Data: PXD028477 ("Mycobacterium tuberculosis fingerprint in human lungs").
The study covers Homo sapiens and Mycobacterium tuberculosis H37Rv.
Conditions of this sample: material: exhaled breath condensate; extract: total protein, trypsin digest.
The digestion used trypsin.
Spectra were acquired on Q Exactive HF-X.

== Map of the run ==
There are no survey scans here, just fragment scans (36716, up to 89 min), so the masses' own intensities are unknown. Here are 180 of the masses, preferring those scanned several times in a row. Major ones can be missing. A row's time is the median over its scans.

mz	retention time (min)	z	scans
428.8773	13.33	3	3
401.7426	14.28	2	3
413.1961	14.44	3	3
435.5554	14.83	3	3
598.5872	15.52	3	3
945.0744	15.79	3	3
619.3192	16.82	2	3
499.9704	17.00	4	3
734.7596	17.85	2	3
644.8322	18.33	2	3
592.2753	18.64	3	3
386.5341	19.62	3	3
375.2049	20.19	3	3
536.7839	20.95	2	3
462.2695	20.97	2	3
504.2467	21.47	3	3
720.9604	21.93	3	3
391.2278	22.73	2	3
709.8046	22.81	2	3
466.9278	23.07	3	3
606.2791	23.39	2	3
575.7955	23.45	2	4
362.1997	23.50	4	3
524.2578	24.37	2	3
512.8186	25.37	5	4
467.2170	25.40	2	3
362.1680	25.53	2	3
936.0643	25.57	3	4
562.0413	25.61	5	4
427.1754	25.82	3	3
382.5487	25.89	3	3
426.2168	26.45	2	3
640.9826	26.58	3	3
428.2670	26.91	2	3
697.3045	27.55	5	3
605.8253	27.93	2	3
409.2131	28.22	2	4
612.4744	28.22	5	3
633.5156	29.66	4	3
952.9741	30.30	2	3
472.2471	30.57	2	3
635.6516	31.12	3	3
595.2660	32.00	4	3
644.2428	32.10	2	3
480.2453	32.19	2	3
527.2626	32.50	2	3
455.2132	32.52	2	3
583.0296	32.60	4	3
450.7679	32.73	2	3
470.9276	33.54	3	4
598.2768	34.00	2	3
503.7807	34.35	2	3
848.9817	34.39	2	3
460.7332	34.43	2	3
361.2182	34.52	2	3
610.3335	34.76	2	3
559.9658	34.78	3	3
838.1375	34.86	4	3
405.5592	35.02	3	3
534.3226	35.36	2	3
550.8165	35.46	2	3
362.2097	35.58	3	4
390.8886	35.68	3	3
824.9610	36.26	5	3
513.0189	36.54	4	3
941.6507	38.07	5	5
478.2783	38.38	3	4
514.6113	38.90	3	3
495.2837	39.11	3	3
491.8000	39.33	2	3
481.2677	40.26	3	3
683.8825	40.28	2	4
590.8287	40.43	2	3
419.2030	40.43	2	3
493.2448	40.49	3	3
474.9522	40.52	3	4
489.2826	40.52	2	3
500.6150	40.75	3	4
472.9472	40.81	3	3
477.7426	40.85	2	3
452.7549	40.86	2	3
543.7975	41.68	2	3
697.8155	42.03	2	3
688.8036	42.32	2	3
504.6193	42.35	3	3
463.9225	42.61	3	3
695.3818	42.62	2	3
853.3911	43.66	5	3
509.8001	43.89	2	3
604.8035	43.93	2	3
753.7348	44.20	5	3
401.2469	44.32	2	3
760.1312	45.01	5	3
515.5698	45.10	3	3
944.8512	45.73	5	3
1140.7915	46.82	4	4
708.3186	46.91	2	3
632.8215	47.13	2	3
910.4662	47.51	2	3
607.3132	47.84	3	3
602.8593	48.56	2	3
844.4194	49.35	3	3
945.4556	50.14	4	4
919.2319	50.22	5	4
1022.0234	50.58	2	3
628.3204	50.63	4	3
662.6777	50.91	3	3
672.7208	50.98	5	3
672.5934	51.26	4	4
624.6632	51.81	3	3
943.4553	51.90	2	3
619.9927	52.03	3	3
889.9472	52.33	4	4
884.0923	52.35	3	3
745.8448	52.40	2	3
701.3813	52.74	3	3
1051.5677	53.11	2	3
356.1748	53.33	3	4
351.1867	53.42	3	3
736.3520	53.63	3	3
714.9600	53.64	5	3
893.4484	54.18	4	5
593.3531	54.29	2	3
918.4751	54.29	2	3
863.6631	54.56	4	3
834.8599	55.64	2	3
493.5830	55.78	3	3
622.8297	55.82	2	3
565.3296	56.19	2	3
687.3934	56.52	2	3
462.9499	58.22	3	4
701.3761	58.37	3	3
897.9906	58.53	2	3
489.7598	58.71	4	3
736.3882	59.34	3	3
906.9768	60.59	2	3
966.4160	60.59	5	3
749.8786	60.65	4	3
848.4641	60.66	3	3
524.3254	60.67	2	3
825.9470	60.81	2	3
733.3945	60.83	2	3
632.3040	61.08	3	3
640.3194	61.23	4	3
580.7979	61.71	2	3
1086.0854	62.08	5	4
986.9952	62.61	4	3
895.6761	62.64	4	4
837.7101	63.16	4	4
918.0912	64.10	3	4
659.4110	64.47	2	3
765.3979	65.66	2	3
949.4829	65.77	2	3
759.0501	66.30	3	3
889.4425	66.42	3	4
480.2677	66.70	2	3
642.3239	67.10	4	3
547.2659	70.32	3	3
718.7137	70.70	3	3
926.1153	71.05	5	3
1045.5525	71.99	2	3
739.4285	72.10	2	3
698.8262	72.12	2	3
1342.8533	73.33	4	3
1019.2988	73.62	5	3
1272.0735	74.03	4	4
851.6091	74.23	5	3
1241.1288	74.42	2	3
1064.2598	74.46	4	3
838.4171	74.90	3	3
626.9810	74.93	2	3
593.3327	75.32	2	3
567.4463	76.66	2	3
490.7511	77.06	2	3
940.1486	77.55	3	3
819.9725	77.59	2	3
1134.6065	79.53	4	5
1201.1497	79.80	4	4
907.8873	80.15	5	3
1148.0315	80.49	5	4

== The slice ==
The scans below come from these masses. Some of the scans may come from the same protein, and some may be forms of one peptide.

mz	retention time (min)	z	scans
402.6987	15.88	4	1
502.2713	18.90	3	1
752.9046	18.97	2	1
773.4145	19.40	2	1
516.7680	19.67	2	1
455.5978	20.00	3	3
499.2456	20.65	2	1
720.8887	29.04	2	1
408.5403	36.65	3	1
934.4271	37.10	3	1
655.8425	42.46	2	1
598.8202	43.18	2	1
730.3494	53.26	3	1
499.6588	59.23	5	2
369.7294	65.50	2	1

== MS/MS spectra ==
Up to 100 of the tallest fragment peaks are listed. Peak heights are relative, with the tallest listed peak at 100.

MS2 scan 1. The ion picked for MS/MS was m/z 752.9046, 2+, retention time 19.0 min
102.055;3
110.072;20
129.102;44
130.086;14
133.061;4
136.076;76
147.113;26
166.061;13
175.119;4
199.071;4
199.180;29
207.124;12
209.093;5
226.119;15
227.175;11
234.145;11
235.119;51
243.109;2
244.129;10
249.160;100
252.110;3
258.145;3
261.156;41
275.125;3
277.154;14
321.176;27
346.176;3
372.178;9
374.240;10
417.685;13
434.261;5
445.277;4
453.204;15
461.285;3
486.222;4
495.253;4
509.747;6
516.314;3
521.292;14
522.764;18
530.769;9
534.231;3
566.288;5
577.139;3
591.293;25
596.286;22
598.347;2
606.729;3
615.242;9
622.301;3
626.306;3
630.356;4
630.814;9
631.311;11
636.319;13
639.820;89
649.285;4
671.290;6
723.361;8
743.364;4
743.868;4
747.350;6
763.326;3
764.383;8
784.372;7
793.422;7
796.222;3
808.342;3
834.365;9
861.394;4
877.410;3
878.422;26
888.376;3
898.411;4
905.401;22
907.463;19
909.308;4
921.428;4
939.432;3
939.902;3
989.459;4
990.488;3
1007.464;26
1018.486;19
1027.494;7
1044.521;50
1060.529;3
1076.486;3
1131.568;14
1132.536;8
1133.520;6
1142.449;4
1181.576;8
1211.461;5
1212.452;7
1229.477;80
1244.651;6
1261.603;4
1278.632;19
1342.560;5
Fragment annotation:
110.072,immonium H
129.102,y1-H2O
130.086,y1-NH3
136.076,immonium Y
147.113,y1
199.180,a2
207.124,internal PH-CO
227.175,b2
235.119,internal PH
244.129,y2-NH3
252.110,internal HN
261.156,y2
275.125,internal HH
372.178,internal PHH
374.240,y3
445.277,y4
461.285,b4
486.222,internal PHHN
495.253,b8++
516.314,y5
522.764,y9++
530.769,b9++
566.288,b10++
591.293,y10++
598.347,b5
630.356,y6
631.311,y11-NH3++
639.820,y11++
649.285,internal PHHNY
763.326,internal PHHNYN
793.422,y7
907.463,y8
1027.494,y9-NH3
1044.521,y9
1060.529,b9
1131.568,b10
1181.576,y10
1244.651,b11
1261.603,y11-NH3
1278.632,y11
ID: IIPHHNYNAAINK
Match confidence: 99%

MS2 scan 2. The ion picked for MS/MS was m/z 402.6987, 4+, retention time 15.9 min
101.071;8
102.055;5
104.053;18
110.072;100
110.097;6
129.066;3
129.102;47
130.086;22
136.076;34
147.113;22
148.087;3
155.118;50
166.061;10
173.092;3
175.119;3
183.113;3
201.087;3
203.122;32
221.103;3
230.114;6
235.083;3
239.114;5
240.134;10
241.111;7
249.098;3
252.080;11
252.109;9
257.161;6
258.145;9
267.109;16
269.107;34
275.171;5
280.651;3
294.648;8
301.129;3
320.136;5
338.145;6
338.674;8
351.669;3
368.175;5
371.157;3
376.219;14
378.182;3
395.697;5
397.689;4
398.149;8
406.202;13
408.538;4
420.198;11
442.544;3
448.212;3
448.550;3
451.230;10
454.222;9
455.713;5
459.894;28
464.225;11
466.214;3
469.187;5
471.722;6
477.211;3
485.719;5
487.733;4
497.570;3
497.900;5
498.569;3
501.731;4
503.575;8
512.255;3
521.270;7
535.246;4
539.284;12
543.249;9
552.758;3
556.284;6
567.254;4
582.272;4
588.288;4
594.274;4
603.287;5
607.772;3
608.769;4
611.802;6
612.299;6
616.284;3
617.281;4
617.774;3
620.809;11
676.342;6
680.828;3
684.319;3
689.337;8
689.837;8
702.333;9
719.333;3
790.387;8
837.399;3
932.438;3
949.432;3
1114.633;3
Fragment annotation:
101.071,immonium Q
102.055,immonium E
104.053,immonium M
110.072,immonium H
129.102,y1-H2O
130.086,y1-NH3
136.076,immonium Y
147.113,y1
173.092,internal EA-CO
201.087,internal EA
203.122,a2
230.114,internal TQ
239.114,internal HE-CO
241.111,internal MH-CO
249.098,internal HE-H2O
252.109,internal HN
257.161,y2-H2O
258.145,y2-NH3
267.109,internal HE
269.107,internal MH
275.171,y2
301.129,internal HY
320.136,internal HEA-H2O
338.145,internal HEA
338.674,y5++
368.175,b3
376.219,y3
395.697,y6++
398.149,internal MHE
451.230,internal HEAL
455.713,y7-NH3++
459.894,y11+++
464.225,y7++
469.187,internal MHEA
503.575,y12+++
512.255,y8-NH3++
521.270,y4-H2O
535.246,b9++
539.284,y4
556.284,y9++
607.772,b10-H2O++
611.802,y10-H2O++
612.299,y10-NH3++
620.809,y10++
676.342,y5
680.828,y11-NH3++
689.337,y11++
689.837,y11++ M+1
790.387,y6
932.438,b8
ID: VMHEALHNHYTQK
Match confidence: 99%

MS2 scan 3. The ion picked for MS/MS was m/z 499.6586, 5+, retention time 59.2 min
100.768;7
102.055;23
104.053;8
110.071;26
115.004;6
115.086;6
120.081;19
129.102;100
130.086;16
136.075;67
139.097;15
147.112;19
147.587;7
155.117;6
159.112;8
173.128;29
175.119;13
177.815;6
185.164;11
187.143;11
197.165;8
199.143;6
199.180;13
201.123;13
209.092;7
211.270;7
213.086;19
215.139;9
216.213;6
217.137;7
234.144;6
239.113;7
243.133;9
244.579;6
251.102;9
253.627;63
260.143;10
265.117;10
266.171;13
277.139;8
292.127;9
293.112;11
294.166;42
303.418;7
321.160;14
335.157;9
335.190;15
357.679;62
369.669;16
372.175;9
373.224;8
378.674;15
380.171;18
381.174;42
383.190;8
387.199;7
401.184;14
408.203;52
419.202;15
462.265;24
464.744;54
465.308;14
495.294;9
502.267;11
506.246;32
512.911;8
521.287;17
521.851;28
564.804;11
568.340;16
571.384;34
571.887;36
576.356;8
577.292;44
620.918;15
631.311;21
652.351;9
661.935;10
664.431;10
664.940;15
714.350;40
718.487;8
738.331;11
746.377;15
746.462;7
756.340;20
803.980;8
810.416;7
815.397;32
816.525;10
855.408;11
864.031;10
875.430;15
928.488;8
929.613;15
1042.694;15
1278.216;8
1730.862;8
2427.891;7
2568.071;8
Fragment annotation:
102.055,immonium E
104.053,immonium M
110.071,immonium H
136.075,immonium Y
175.119,y1
260.143,b2
357.679,y6++
372.175,internal LEE
373.224,b3
408.203,y7++
462.265,y4
464.744,y8++
502.267,b4
521.287,y9++
564.804,y10++
577.292,y5
631.311,b5
714.350,y6
746.377,y13++
810.416,y14++
815.397,y7
875.430,b7
928.488,y8
ID: KMLEEIMKYEASILTHDSSIR
Match confidence: 99%

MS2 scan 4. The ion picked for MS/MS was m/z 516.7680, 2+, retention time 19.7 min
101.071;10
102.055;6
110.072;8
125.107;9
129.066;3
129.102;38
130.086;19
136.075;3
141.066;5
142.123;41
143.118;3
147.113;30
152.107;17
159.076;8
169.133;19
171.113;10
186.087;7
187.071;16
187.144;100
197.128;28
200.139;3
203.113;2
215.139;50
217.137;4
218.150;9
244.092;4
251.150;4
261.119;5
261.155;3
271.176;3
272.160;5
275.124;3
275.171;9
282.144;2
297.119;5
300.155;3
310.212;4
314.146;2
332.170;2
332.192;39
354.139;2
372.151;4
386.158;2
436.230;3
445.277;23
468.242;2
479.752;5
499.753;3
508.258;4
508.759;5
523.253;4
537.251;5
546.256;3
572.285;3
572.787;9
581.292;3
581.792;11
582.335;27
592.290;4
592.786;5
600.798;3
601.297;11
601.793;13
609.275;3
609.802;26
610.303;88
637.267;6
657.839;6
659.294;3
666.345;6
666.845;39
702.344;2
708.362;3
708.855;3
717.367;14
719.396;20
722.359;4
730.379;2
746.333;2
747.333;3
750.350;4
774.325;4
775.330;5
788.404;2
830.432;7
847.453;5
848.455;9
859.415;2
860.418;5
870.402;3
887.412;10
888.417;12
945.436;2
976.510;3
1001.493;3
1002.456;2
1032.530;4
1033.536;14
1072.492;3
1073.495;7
Fragment annotation:
101.071,immonium Q
110.072,immonium H
129.102,y1-H2O
130.086,y1-NH3
147.113,y1
186.087,b2
200.139,y2-H2O
218.150,y2
275.171,y3
297.119,b3-NH3
314.146,b3
332.192,y4
445.277,y5
508.258,precursor-NH3++
508.759,precursor-NH3++ M+1
582.335,y6
719.396,y7
830.432,y8-NH3
847.453,y8
1032.530,precursor
ID: GQQHHLGGAK
Match confidence: 99%

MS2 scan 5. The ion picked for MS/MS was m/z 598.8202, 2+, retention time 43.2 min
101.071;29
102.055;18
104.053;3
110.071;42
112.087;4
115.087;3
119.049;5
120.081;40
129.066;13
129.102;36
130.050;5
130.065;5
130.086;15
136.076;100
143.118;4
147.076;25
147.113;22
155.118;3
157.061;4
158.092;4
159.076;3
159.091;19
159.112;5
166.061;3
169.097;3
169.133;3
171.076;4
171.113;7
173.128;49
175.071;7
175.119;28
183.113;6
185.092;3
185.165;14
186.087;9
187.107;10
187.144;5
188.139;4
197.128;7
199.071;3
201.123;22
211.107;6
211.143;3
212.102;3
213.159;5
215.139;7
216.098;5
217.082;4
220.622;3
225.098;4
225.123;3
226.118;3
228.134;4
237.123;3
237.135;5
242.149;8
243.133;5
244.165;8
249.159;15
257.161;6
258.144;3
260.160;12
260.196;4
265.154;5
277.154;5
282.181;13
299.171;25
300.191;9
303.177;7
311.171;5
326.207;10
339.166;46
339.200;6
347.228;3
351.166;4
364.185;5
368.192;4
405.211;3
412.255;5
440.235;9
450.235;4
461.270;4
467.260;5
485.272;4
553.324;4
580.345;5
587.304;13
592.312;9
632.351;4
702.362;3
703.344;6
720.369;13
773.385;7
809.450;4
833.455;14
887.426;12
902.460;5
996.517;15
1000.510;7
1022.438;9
Fragment annotation:
101.071,immonium Q
104.053,immonium M
129.102,y1-H2O
130.086,y1-NH3
136.076,immonium Y
147.113,y1
173.128,a2
183.113,b2-H2O
201.123,b2
260.196,y2
347.228,y3
364.185,b3
405.211,internal YLQ
461.270,y4
592.312,y5
702.362,y6-H2O
703.344,y6-NH3
720.369,y6
833.455,y7
996.517,y8
ID: SLYLQMNSLK
Match confidence: 99%

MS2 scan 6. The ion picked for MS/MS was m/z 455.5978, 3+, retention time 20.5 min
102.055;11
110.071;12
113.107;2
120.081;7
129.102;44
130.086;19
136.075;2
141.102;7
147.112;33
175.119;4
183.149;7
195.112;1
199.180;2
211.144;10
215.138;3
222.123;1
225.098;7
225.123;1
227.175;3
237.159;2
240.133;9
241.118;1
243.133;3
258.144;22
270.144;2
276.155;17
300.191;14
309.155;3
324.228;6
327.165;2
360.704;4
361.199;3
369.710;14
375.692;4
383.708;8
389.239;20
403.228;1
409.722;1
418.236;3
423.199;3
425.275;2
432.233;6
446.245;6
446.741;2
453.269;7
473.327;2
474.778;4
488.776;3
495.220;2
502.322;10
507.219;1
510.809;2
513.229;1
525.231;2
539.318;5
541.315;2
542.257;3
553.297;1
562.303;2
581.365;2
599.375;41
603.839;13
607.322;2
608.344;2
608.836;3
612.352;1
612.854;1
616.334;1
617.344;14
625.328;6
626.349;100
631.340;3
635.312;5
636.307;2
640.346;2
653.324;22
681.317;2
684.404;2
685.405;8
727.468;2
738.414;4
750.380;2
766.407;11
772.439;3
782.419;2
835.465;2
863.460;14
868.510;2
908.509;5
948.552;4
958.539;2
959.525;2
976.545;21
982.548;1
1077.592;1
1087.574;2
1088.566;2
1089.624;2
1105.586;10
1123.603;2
Fragment annotation:
102.055,immonium E
120.081,immonium F
129.102,y1-H2O
130.086,y1-NH3
147.112,y1
215.138,internal EI-CO
225.123,internal EI-H2O
240.133,b3-H2O
243.133,internal EI
258.144,b3
300.191,y5-NH3++
327.165,b4-H2O
389.239,y3
488.776,b10++
510.809,y9++
553.297,b11++
599.375,y5-NH3
617.344,y12-H2O++
626.349,y12++
948.552,a10
958.539,b10-H2O
959.525,b10-NH3
976.545,b10
1077.592,a11
1087.574,b11-H2O
1088.566,b11-NH3
1089.624,y10-H2O
1105.586,b11
ID: IGSSGFSLVKEIK
Match confidence: 80%
Alternatives: IPSKTSAKYLEK (prob. 5%); something else (prob. 15%)

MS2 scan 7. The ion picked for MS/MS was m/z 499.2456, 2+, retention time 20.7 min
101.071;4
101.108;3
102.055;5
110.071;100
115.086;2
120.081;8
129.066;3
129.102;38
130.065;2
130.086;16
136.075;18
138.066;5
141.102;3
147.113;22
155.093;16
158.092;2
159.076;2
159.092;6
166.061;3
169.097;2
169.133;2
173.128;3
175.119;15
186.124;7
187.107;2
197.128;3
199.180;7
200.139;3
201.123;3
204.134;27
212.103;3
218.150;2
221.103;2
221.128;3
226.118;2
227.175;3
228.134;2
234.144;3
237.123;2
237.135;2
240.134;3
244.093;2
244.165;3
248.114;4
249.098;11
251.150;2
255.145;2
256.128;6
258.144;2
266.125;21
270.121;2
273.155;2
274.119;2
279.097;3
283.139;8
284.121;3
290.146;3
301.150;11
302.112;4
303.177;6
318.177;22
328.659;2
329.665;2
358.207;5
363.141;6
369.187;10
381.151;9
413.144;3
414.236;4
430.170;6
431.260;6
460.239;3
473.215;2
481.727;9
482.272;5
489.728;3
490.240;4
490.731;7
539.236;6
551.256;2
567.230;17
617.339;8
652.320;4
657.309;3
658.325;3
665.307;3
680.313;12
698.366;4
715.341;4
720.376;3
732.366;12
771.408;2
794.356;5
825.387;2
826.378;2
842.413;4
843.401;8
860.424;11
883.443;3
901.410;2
Fragment annotation:
101.071,immonium Q
101.108,immonium K
110.071,immonium H
129.102,y1-H2O
130.086,y1-NH3
147.113,y1
159.092,immonium W
186.124,y2-H2O
187.107,y2-NH3
200.139,internal LN-CO
204.134,y2
228.134,internal LN
244.093,internal QD
248.114,b2-H2O
249.098,b2-NH3
266.125,b2
274.119,internal DW-CO
284.121,b4++
301.150,y3-NH3
302.112,internal DW
318.177,y3
363.141,b3-H2O
381.151,b3
414.236,y4-NH3
430.170,internal QDW
431.260,y4
490.240,precursor-H2O++
490.731,precursor-NH3++
539.236,a4
567.230,b4
617.339,y5
652.320,a5
680.313,b5
715.341,y6-NH3
732.366,y6
794.356,b6
842.413,y7-H2O
843.401,y7-NH3
860.424,y7
ID: HQDWLNGK
Match confidence: 99%

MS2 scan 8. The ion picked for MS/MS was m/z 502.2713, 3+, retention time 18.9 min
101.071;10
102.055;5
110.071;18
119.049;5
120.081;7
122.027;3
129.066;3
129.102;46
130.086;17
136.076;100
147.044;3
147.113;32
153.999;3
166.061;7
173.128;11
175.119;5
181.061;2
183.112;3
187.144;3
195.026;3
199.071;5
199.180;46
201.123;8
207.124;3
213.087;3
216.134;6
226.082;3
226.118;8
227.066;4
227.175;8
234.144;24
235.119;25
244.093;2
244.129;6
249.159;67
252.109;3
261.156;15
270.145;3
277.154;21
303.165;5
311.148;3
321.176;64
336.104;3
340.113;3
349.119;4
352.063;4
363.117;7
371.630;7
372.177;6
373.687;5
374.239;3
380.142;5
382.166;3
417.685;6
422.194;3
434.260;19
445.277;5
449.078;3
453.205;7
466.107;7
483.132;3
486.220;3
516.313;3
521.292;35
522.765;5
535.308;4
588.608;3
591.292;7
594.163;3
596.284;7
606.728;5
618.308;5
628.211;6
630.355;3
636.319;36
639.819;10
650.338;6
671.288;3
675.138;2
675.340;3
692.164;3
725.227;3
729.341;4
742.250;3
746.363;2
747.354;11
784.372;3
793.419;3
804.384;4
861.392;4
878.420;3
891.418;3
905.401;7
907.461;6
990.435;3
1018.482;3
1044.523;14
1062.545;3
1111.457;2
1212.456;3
Same neutral mass as scan 1, in a different charge state and at about the same time. Shared peaks include that scan's y5, y6, y7, y8, y9, y9++, y10++ and y11++.
Fragment annotation:
110.071,immonium H
129.102,y1-H2O
130.086,y1-NH3
136.076,immonium Y
147.113,y1
199.180,a2
227.175,b2
244.129,y2-NH3
261.156,y2
372.177,internal PHH
374.239,y3
445.277,y4
486.220,internal PHHN
516.313,y5
522.765,y9++
591.292,y10++
630.355,y6
639.819,y11++
793.419,y7
907.461,y8
1044.523,y9
ID: IIPHHNYNAAINK
Match confidence: 99%

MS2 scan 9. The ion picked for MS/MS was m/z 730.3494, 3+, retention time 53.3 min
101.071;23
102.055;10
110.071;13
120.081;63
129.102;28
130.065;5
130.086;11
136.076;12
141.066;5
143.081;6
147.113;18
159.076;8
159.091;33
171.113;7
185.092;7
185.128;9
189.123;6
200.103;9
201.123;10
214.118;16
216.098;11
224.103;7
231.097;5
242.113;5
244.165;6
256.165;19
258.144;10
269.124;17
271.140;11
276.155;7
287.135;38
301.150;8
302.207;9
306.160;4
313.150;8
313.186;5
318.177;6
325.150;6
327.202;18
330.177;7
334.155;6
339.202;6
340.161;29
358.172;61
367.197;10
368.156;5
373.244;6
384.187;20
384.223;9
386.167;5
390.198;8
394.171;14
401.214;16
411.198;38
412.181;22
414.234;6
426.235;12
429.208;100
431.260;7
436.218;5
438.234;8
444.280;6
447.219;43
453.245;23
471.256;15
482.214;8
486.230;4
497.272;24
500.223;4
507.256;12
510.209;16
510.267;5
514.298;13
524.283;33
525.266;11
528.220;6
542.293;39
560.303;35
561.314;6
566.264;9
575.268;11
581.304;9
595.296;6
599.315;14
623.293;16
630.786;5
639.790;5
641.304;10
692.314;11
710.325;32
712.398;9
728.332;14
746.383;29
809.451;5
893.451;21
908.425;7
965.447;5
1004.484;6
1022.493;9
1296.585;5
Fragment annotation:
102.055,a1
110.071,immonium H
120.081,immonium F
129.102,y1-H2O
130.086,y1-NH3
141.066,internal T[-18.0106]G
147.113,y1
159.076,a2
159.091,immonium W
171.113,internal LG
185.092,internal SP
201.123,internal LS
224.103,internal T[-18.0106]GT-H2O
231.097,internal TE
242.113,internal T[-18.0106]GT
258.144,y2-H2O
276.155,y2
306.160,internal FW-CO
325.150,internal SPT[-18.0106]G
334.155,internal FW
390.198,y3
429.208,y4-H2O
447.219,y4
500.223,a5
510.209,b5-H2O
528.220,b5
542.293,y5-H2O
560.303,y5
575.268,b12-H2O++
623.293,b6-H2O
639.790,b13-H2O++
641.304,b6
710.325,b7-H2O
728.332,b7
746.383,y6
893.451,y7
908.425,b9
965.447,b10
1004.484,y8-H2O
1022.493,y8
1296.585,b13
ID: EGFGHLSPT[-18.0106]GTTEFWLGNEK
Match confidence: 25%
Alternatives: EGFGHLS[-18.0106]PTGTTEFWLGNEK (prob. 20%); EGFGHLSPTGT[-18.0106]TEFWLGNEK (prob. 20%); EGFGHLSPTGTT[-18.0106]EFWLGNEK (prob. 20%); something else (prob. 15%)

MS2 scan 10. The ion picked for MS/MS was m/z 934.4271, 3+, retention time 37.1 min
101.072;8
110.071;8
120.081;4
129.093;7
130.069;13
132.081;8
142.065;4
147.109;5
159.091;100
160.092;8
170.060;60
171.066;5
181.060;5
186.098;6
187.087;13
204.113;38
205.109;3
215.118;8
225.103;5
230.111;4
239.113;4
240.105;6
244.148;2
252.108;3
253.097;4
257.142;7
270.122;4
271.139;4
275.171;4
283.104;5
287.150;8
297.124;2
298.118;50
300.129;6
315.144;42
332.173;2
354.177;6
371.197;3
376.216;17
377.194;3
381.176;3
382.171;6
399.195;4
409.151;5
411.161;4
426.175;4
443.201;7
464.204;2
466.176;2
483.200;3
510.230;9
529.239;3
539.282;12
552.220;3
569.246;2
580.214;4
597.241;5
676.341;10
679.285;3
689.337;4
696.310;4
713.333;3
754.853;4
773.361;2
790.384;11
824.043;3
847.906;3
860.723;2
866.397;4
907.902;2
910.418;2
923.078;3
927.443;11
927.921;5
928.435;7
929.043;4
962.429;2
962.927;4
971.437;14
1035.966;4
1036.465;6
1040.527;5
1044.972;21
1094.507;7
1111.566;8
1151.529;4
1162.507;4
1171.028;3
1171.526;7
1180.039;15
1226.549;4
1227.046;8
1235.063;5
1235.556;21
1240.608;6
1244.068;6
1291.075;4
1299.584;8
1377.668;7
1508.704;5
Relative to scan 2, this peptide measures about 1193.49 Da heavier. Recurring here: that scan's y2, y3, y4, y5, y6 and y11++.
Fragment annotation:
110.071,immonium H
120.081,immonium F
159.091,immonium W
160.092,immonium W M+1
252.108,internal HN
271.139,internal GNV
275.171,y2
287.150,a2
298.118,b2-NH3
300.129,internal QGN
315.144,b2
376.216,y3
399.195,internal QGNV
426.175,b3-NH3
443.201,b3
483.200,b4-NH3
539.282,y4
597.241,b5-NH3
676.341,y5
689.337,y11++
696.310,b6-NH3
713.333,b6
754.853,y12++
773.361,y6-NH3
790.384,y6
847.906,y14++
910.418,y7-NH3
927.443,y7
927.921,y15++
962.429,y16-H2O++
962.927,y16-NH3++
971.437,y16++
1035.966,y17-H2O++
1036.465,y17-NH3++
1040.527,y8
1044.972,y17++
1094.507,y18++
1111.566,y9
1151.529,y19++
1171.028,y20-H2O++
1171.526,y20-NH3++
1180.039,y20++
1235.063,y21-H2O++
1235.556,y21-NH3++
1240.608,y10
1244.068,y21++
1299.584,y22-NH3++
1377.668,y11
1508.704,y12
ID: WQQGNVFSC[+57.0215]SVMHEALHNHYTQK
Match confidence: 99%

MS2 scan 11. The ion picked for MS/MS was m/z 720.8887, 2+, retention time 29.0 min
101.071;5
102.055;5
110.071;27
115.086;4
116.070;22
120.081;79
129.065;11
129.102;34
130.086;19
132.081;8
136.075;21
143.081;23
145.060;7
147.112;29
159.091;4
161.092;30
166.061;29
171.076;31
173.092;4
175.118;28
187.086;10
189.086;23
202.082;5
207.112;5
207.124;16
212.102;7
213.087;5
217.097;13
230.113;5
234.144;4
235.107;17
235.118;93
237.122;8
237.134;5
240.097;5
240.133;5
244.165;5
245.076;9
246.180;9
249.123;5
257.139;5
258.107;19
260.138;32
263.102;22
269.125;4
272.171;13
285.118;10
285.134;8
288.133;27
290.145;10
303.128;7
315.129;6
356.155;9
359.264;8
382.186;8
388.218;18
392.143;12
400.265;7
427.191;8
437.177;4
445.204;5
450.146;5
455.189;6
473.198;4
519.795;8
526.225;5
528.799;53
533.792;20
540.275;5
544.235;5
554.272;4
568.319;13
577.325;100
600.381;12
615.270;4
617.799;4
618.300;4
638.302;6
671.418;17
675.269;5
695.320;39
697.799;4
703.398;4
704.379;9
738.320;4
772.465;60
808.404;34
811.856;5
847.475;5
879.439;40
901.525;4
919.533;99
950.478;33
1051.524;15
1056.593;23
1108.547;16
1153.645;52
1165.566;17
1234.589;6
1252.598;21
Fragment annotation:
110.071,immonium H
120.081,immonium F
159.091,immonium W
175.118,y1
260.138,a2
272.171,y2
288.133,b2
382.186,internal PHF
400.265,y3
519.795,y9-H2O++
528.799,y9++
554.272,internal PHFTA
568.319,y10-H2O++
577.325,y10++
600.381,y5
671.418,y6
772.465,y7
901.525,y8-H2O
919.533,y8
1056.593,y9
1153.645,y10
ID: TWPHFTATVKPR
Match confidence: 99%

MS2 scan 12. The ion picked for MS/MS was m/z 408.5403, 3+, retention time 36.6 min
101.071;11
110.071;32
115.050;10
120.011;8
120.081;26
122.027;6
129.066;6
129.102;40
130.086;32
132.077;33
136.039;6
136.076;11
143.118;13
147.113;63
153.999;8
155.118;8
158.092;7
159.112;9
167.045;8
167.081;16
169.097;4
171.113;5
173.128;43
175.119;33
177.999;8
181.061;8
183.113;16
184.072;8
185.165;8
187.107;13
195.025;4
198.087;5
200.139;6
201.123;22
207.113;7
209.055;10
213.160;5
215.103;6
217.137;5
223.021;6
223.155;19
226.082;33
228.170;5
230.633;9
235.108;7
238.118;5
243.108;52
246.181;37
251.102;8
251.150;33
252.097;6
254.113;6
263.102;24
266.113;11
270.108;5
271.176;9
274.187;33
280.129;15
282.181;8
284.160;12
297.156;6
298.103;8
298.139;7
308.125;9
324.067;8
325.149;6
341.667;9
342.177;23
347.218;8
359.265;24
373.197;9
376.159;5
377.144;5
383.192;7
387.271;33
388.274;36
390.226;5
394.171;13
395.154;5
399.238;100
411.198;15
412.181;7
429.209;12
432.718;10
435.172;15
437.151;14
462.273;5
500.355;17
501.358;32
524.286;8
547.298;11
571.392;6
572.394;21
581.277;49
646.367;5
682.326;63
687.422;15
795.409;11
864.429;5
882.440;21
Fragment annotation:
101.071,immonium Q
129.102,y1-H2O
130.086,y1-NH3
147.113,y1
226.082,b2-NH3
228.170,y2-H2O
243.108,b2
246.181,y2
325.149,b3-NH3
341.667,y5++
342.177,b3
359.265,y3
411.198,b4-H2O
412.181,b4-NH3
429.209,b4
432.718,y7-H2O++
435.172,internal C[+119.0041]LV
437.151,internal LTC[+119.0041]
524.286,b5-H2O
581.277,y4
682.326,y5
795.409,y6
864.429,y7-H2O
882.440,y7
ID: NQVSLTC[+119.0041]LVK
Match confidence: 90%

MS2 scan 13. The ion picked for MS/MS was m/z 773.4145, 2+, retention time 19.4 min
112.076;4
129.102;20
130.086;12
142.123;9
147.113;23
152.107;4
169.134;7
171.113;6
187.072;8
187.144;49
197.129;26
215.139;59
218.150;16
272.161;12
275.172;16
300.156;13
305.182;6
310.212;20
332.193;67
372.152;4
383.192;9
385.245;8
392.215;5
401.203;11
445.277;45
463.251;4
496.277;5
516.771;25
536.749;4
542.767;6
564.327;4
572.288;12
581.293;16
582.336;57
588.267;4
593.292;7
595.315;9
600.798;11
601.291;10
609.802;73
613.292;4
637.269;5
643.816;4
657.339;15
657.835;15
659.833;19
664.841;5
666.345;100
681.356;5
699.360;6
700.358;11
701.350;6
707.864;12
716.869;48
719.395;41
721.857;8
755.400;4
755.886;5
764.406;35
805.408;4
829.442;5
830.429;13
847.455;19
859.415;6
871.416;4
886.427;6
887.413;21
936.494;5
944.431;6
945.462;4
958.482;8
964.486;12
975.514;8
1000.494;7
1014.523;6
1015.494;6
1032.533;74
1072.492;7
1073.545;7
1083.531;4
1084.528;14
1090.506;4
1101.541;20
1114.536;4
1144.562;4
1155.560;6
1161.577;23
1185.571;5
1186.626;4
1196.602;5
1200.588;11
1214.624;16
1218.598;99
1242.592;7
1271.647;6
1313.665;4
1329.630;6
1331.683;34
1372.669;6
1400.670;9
Relative to scan 4, the neutral mass is about 513.29 Da heavier. Recurring here: scan 4's y1, y2, y3, y4, y5, y6, y7 and y8.
Fragment annotation:
129.102,y1-H2O
130.086,y1-NH3
147.113,y1
171.113,internal IG
187.072,internal GE
187.144,a2
197.129,b2-H2O
215.139,b2
218.150,y2
272.161,internal TIG
275.172,y3
300.156,internal IGE
310.212,b3-H2O
332.193,y4
372.152,internal GEGQ
385.245,b4
401.203,internal TIGE
445.277,y5
496.277,b5-H2O
516.771,y10++
542.767,b10-NH3++
572.288,y11-H2O++
581.293,y11++
582.336,y6
600.798,y12-H2O++
601.291,y12-NH3++
609.802,y12++
657.339,y13-H2O++
657.835,y13-NH3++
664.841,b13++
666.345,y13++
681.356,b7-H2O
700.358,b14++
707.864,y14-H2O++
716.869,y14++
719.395,y7
764.406,precursor-H2O++
830.429,y8-NH3
847.455,y8
936.494,a9
958.482,y9-NH3
964.486,b9
975.514,y9
1032.533,y10
1073.545,a10
1083.531,b10-H2O
1084.528,b10-NH3
1101.541,b10
1161.577,y11
1186.626,a11
1200.588,y12-H2O
1214.624,b11
1218.598,y12
1271.647,b12
1313.665,y13-H2O
1331.683,y13
ID: LTIGEGQQHHLGGAK
Match confidence: 99%

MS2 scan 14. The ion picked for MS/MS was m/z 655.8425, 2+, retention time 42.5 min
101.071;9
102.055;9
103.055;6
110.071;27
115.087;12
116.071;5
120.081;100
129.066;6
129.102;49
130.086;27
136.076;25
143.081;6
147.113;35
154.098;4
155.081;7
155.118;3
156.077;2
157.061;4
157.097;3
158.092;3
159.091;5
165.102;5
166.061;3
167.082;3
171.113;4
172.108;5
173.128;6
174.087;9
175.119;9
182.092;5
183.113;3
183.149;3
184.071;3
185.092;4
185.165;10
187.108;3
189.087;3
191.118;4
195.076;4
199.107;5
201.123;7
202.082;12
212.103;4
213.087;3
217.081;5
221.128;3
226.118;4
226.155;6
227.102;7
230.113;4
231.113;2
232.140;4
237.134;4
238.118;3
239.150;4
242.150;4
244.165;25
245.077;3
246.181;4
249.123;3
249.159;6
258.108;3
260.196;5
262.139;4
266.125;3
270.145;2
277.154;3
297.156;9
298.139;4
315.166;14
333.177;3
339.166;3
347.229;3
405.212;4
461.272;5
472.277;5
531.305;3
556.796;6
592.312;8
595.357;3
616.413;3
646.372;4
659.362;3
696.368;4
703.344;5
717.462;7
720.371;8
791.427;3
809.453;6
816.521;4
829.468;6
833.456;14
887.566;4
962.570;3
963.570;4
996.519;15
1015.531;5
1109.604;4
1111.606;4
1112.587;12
Against scan 5, this peptide measures about 114.04 Da heavier. The peaks in common include scan 5's y1, y2, y3, y4, y5, y6, y7 and y8. Shifted by that mass: scan 5's b2 to 315.166 (b3 here).
Fragment annotation:
101.071,immonium Q
129.102,y1-H2O
130.086,y1-NH3
136.076,immonium Y
147.113,y1
174.087,a2
184.071,b2-H2O
202.082,b2
260.196,y2
297.156,b3-H2O
298.139,b3-NH3
315.166,b3
347.229,y3
405.212,internal YLQ
461.272,y4
592.312,y5
703.344,y6-NH3
720.371,y6
833.456,y7
996.519,y8
1109.604,y9
ID: NSLYLQMNSLK
Match confidence: 99%

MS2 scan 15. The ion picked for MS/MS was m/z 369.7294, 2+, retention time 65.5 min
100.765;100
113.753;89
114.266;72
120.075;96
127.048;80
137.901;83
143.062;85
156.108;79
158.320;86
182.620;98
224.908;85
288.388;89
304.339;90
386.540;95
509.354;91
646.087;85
Fragment annotation:
509.354,b5
ID: KPLGLNP
Match confidence: 15%
Alternatives: KPIGINP (prob. 15%); something else (prob. 70%)

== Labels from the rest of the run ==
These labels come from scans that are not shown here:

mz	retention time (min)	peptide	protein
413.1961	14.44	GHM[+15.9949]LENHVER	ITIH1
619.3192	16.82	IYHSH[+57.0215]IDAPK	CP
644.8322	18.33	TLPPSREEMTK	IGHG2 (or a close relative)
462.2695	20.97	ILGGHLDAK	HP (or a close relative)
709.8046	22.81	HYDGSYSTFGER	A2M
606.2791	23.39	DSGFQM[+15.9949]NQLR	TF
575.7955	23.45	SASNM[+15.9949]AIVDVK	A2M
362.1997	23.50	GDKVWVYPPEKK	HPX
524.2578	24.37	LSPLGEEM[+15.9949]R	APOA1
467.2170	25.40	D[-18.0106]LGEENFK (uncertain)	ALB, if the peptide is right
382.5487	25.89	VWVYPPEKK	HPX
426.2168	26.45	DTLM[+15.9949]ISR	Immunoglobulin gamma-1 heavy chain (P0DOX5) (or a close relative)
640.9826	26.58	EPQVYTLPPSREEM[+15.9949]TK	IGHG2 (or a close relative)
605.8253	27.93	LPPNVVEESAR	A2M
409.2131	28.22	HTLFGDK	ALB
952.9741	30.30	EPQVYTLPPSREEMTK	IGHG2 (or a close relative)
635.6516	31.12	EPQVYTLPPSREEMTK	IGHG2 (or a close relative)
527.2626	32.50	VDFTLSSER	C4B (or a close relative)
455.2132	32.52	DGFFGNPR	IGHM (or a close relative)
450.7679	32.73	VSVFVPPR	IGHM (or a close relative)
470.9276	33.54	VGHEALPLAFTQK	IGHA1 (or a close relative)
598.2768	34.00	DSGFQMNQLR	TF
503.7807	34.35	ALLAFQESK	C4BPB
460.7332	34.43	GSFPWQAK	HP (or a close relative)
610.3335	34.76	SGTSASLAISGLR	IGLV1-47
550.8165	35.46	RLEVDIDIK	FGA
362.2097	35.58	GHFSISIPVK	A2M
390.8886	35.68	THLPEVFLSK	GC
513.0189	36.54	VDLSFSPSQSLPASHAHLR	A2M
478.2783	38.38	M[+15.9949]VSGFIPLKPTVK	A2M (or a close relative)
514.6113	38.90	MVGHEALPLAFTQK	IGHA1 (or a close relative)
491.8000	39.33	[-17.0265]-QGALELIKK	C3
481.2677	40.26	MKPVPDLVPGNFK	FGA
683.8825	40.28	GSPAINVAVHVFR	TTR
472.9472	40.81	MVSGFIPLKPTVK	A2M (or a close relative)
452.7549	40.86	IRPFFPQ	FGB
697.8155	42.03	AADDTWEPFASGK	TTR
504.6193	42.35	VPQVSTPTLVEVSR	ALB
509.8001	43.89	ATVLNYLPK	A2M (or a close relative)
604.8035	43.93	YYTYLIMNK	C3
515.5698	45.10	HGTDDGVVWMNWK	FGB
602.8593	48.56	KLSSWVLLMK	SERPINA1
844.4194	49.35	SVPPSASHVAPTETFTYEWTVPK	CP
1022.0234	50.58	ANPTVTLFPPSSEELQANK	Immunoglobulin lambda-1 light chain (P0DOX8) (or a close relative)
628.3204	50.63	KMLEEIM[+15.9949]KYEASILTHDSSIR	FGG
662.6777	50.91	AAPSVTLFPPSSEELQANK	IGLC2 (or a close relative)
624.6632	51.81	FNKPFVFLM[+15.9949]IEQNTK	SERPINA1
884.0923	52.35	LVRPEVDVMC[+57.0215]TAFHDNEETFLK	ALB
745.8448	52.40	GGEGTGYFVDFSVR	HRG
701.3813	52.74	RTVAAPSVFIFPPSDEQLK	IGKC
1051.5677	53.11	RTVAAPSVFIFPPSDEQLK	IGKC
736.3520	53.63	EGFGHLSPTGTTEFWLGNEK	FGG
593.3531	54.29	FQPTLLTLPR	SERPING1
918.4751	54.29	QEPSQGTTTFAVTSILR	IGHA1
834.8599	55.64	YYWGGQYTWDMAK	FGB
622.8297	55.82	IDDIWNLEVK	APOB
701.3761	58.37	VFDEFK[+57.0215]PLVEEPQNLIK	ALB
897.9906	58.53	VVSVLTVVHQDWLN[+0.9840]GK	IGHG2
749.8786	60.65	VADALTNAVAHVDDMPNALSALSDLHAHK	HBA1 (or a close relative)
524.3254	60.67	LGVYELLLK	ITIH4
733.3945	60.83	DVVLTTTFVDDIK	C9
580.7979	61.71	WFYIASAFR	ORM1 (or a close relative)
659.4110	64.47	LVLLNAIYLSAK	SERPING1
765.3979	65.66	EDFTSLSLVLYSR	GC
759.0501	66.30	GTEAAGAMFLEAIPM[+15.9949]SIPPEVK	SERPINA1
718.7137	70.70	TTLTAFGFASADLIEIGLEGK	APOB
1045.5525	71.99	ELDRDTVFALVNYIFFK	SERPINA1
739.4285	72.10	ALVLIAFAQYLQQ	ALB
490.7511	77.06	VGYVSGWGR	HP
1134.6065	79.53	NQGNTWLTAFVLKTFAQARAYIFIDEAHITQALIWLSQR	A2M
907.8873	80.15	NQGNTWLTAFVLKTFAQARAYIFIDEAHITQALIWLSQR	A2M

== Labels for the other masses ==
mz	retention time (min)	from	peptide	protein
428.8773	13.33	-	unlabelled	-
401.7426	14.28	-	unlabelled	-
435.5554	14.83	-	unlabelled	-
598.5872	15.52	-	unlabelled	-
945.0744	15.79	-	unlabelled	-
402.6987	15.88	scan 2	VMHEALHNHYTQK	Immunoglobulin gamma-1 heavy chain (P0DOX5) (or a close relative)
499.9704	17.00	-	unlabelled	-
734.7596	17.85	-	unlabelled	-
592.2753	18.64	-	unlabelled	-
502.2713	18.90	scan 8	IIPHHNYNAAINK	F9
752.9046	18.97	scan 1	IIPHHNYNAAINK	F9
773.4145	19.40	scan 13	LTIGEGQQHHLGGAK	FGG
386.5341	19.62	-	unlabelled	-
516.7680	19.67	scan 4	GQQHHLGGAK	FGG
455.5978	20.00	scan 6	IGSSGFSLVKEIK (uncertain)	NUP153, if the peptide is right
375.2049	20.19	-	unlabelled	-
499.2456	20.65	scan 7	HQDWLNGK	Immunoglobulin gamma-1 heavy chain (P0DOX5) (or a close relative)
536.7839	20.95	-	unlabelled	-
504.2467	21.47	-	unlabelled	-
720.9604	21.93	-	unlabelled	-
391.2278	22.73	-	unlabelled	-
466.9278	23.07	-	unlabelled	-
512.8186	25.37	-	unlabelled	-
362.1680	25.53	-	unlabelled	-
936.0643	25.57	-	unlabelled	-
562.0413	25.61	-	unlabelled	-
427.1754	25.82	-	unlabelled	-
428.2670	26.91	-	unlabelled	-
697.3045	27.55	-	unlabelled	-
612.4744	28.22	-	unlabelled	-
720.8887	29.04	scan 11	TWPHFTATVKPR	PGLYRP2
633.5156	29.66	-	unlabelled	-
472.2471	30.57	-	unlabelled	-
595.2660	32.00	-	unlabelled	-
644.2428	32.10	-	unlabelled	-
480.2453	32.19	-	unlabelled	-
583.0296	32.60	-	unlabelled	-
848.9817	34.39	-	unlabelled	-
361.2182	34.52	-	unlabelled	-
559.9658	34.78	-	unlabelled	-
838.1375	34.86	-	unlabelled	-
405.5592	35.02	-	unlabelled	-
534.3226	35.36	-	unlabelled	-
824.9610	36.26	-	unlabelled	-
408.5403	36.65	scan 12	NQVSLTC[+119.0041]LVK	Immunoglobulin gamma-1 heavy chain (P0DOX5) (or a close relative)
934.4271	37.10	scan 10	WQQGNVFSC[+57.0215]SVMHEALHNHYTQK	Immunoglobulin gamma-1 heavy chain (P0DOX5) (or a close relative)
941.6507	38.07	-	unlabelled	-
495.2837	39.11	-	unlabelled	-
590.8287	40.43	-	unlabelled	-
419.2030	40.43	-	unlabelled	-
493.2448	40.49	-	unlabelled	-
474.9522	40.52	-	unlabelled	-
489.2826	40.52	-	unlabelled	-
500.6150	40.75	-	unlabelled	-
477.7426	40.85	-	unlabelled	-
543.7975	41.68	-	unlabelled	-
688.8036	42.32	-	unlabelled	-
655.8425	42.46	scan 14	NSLYLQMNSLK	IGHV3-72
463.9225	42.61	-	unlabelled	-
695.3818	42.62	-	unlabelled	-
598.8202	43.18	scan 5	SLYLQMNSLK	IGHV3-72
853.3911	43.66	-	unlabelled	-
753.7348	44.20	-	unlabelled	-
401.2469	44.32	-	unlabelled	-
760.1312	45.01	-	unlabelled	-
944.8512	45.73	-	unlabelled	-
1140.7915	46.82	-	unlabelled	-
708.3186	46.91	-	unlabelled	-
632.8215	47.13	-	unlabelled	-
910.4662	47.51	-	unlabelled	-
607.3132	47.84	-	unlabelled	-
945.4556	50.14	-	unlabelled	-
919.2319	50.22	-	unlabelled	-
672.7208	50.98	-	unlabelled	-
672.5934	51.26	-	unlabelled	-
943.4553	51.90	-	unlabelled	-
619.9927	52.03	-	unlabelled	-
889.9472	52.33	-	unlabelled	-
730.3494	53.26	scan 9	EGFGHLSPT[-18.0106]GTTEFWLGNEK (site uncertain)	FGG
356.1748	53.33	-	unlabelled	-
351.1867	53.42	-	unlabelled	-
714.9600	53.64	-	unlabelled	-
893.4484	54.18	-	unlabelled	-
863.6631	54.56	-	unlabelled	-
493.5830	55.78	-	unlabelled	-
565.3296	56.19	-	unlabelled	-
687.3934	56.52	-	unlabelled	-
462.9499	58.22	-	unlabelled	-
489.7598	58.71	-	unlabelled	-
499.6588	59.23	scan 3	KMLEEIMKYEASILTHDSSIR	FGG
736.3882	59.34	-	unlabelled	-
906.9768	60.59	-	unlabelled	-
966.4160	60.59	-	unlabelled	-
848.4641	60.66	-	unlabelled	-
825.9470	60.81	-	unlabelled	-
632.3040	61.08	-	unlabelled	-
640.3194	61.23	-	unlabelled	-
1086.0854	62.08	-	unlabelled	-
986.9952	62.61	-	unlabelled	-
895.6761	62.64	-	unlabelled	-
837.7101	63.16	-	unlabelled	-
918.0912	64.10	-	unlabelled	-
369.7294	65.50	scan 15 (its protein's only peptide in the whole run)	KPLGLNP (only a guess)	Uncharacterized protein (O53954), if the peptide is right (rests on one peptide)
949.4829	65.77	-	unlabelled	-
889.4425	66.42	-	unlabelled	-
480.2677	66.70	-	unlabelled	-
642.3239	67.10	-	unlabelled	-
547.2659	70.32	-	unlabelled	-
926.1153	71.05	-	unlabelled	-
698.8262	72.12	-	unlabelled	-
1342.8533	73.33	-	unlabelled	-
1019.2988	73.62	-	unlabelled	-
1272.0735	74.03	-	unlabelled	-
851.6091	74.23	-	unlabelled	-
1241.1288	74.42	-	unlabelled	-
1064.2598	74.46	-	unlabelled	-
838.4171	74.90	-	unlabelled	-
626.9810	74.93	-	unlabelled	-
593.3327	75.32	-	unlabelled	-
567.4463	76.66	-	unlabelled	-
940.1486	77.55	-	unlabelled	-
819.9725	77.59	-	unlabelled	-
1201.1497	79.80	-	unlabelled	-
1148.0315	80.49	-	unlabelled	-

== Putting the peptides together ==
- Scans 2, 7, 10 and 12: 4 peptides of Immunoglobulin gamma-1 heavy chain (P0DOX5). These scans cover residues 312-319, 363-372 and 419-441 of its 449 residues. Each could also come from a close relative.
- Scans 3, 4, 9 and 13: 4 peptides of Fibrinogen gamma chain (FGG, P02679). These scans cover residues 114-134, 239-258 and 418-432 of its 453 residues.
- Scans 5 and 14: 2 peptides of Immunoglobulin heavy variable 3-72 (IGHV3-72, A0A0B4J1Y9). These scans cover residues 98-108 of its 119 residues.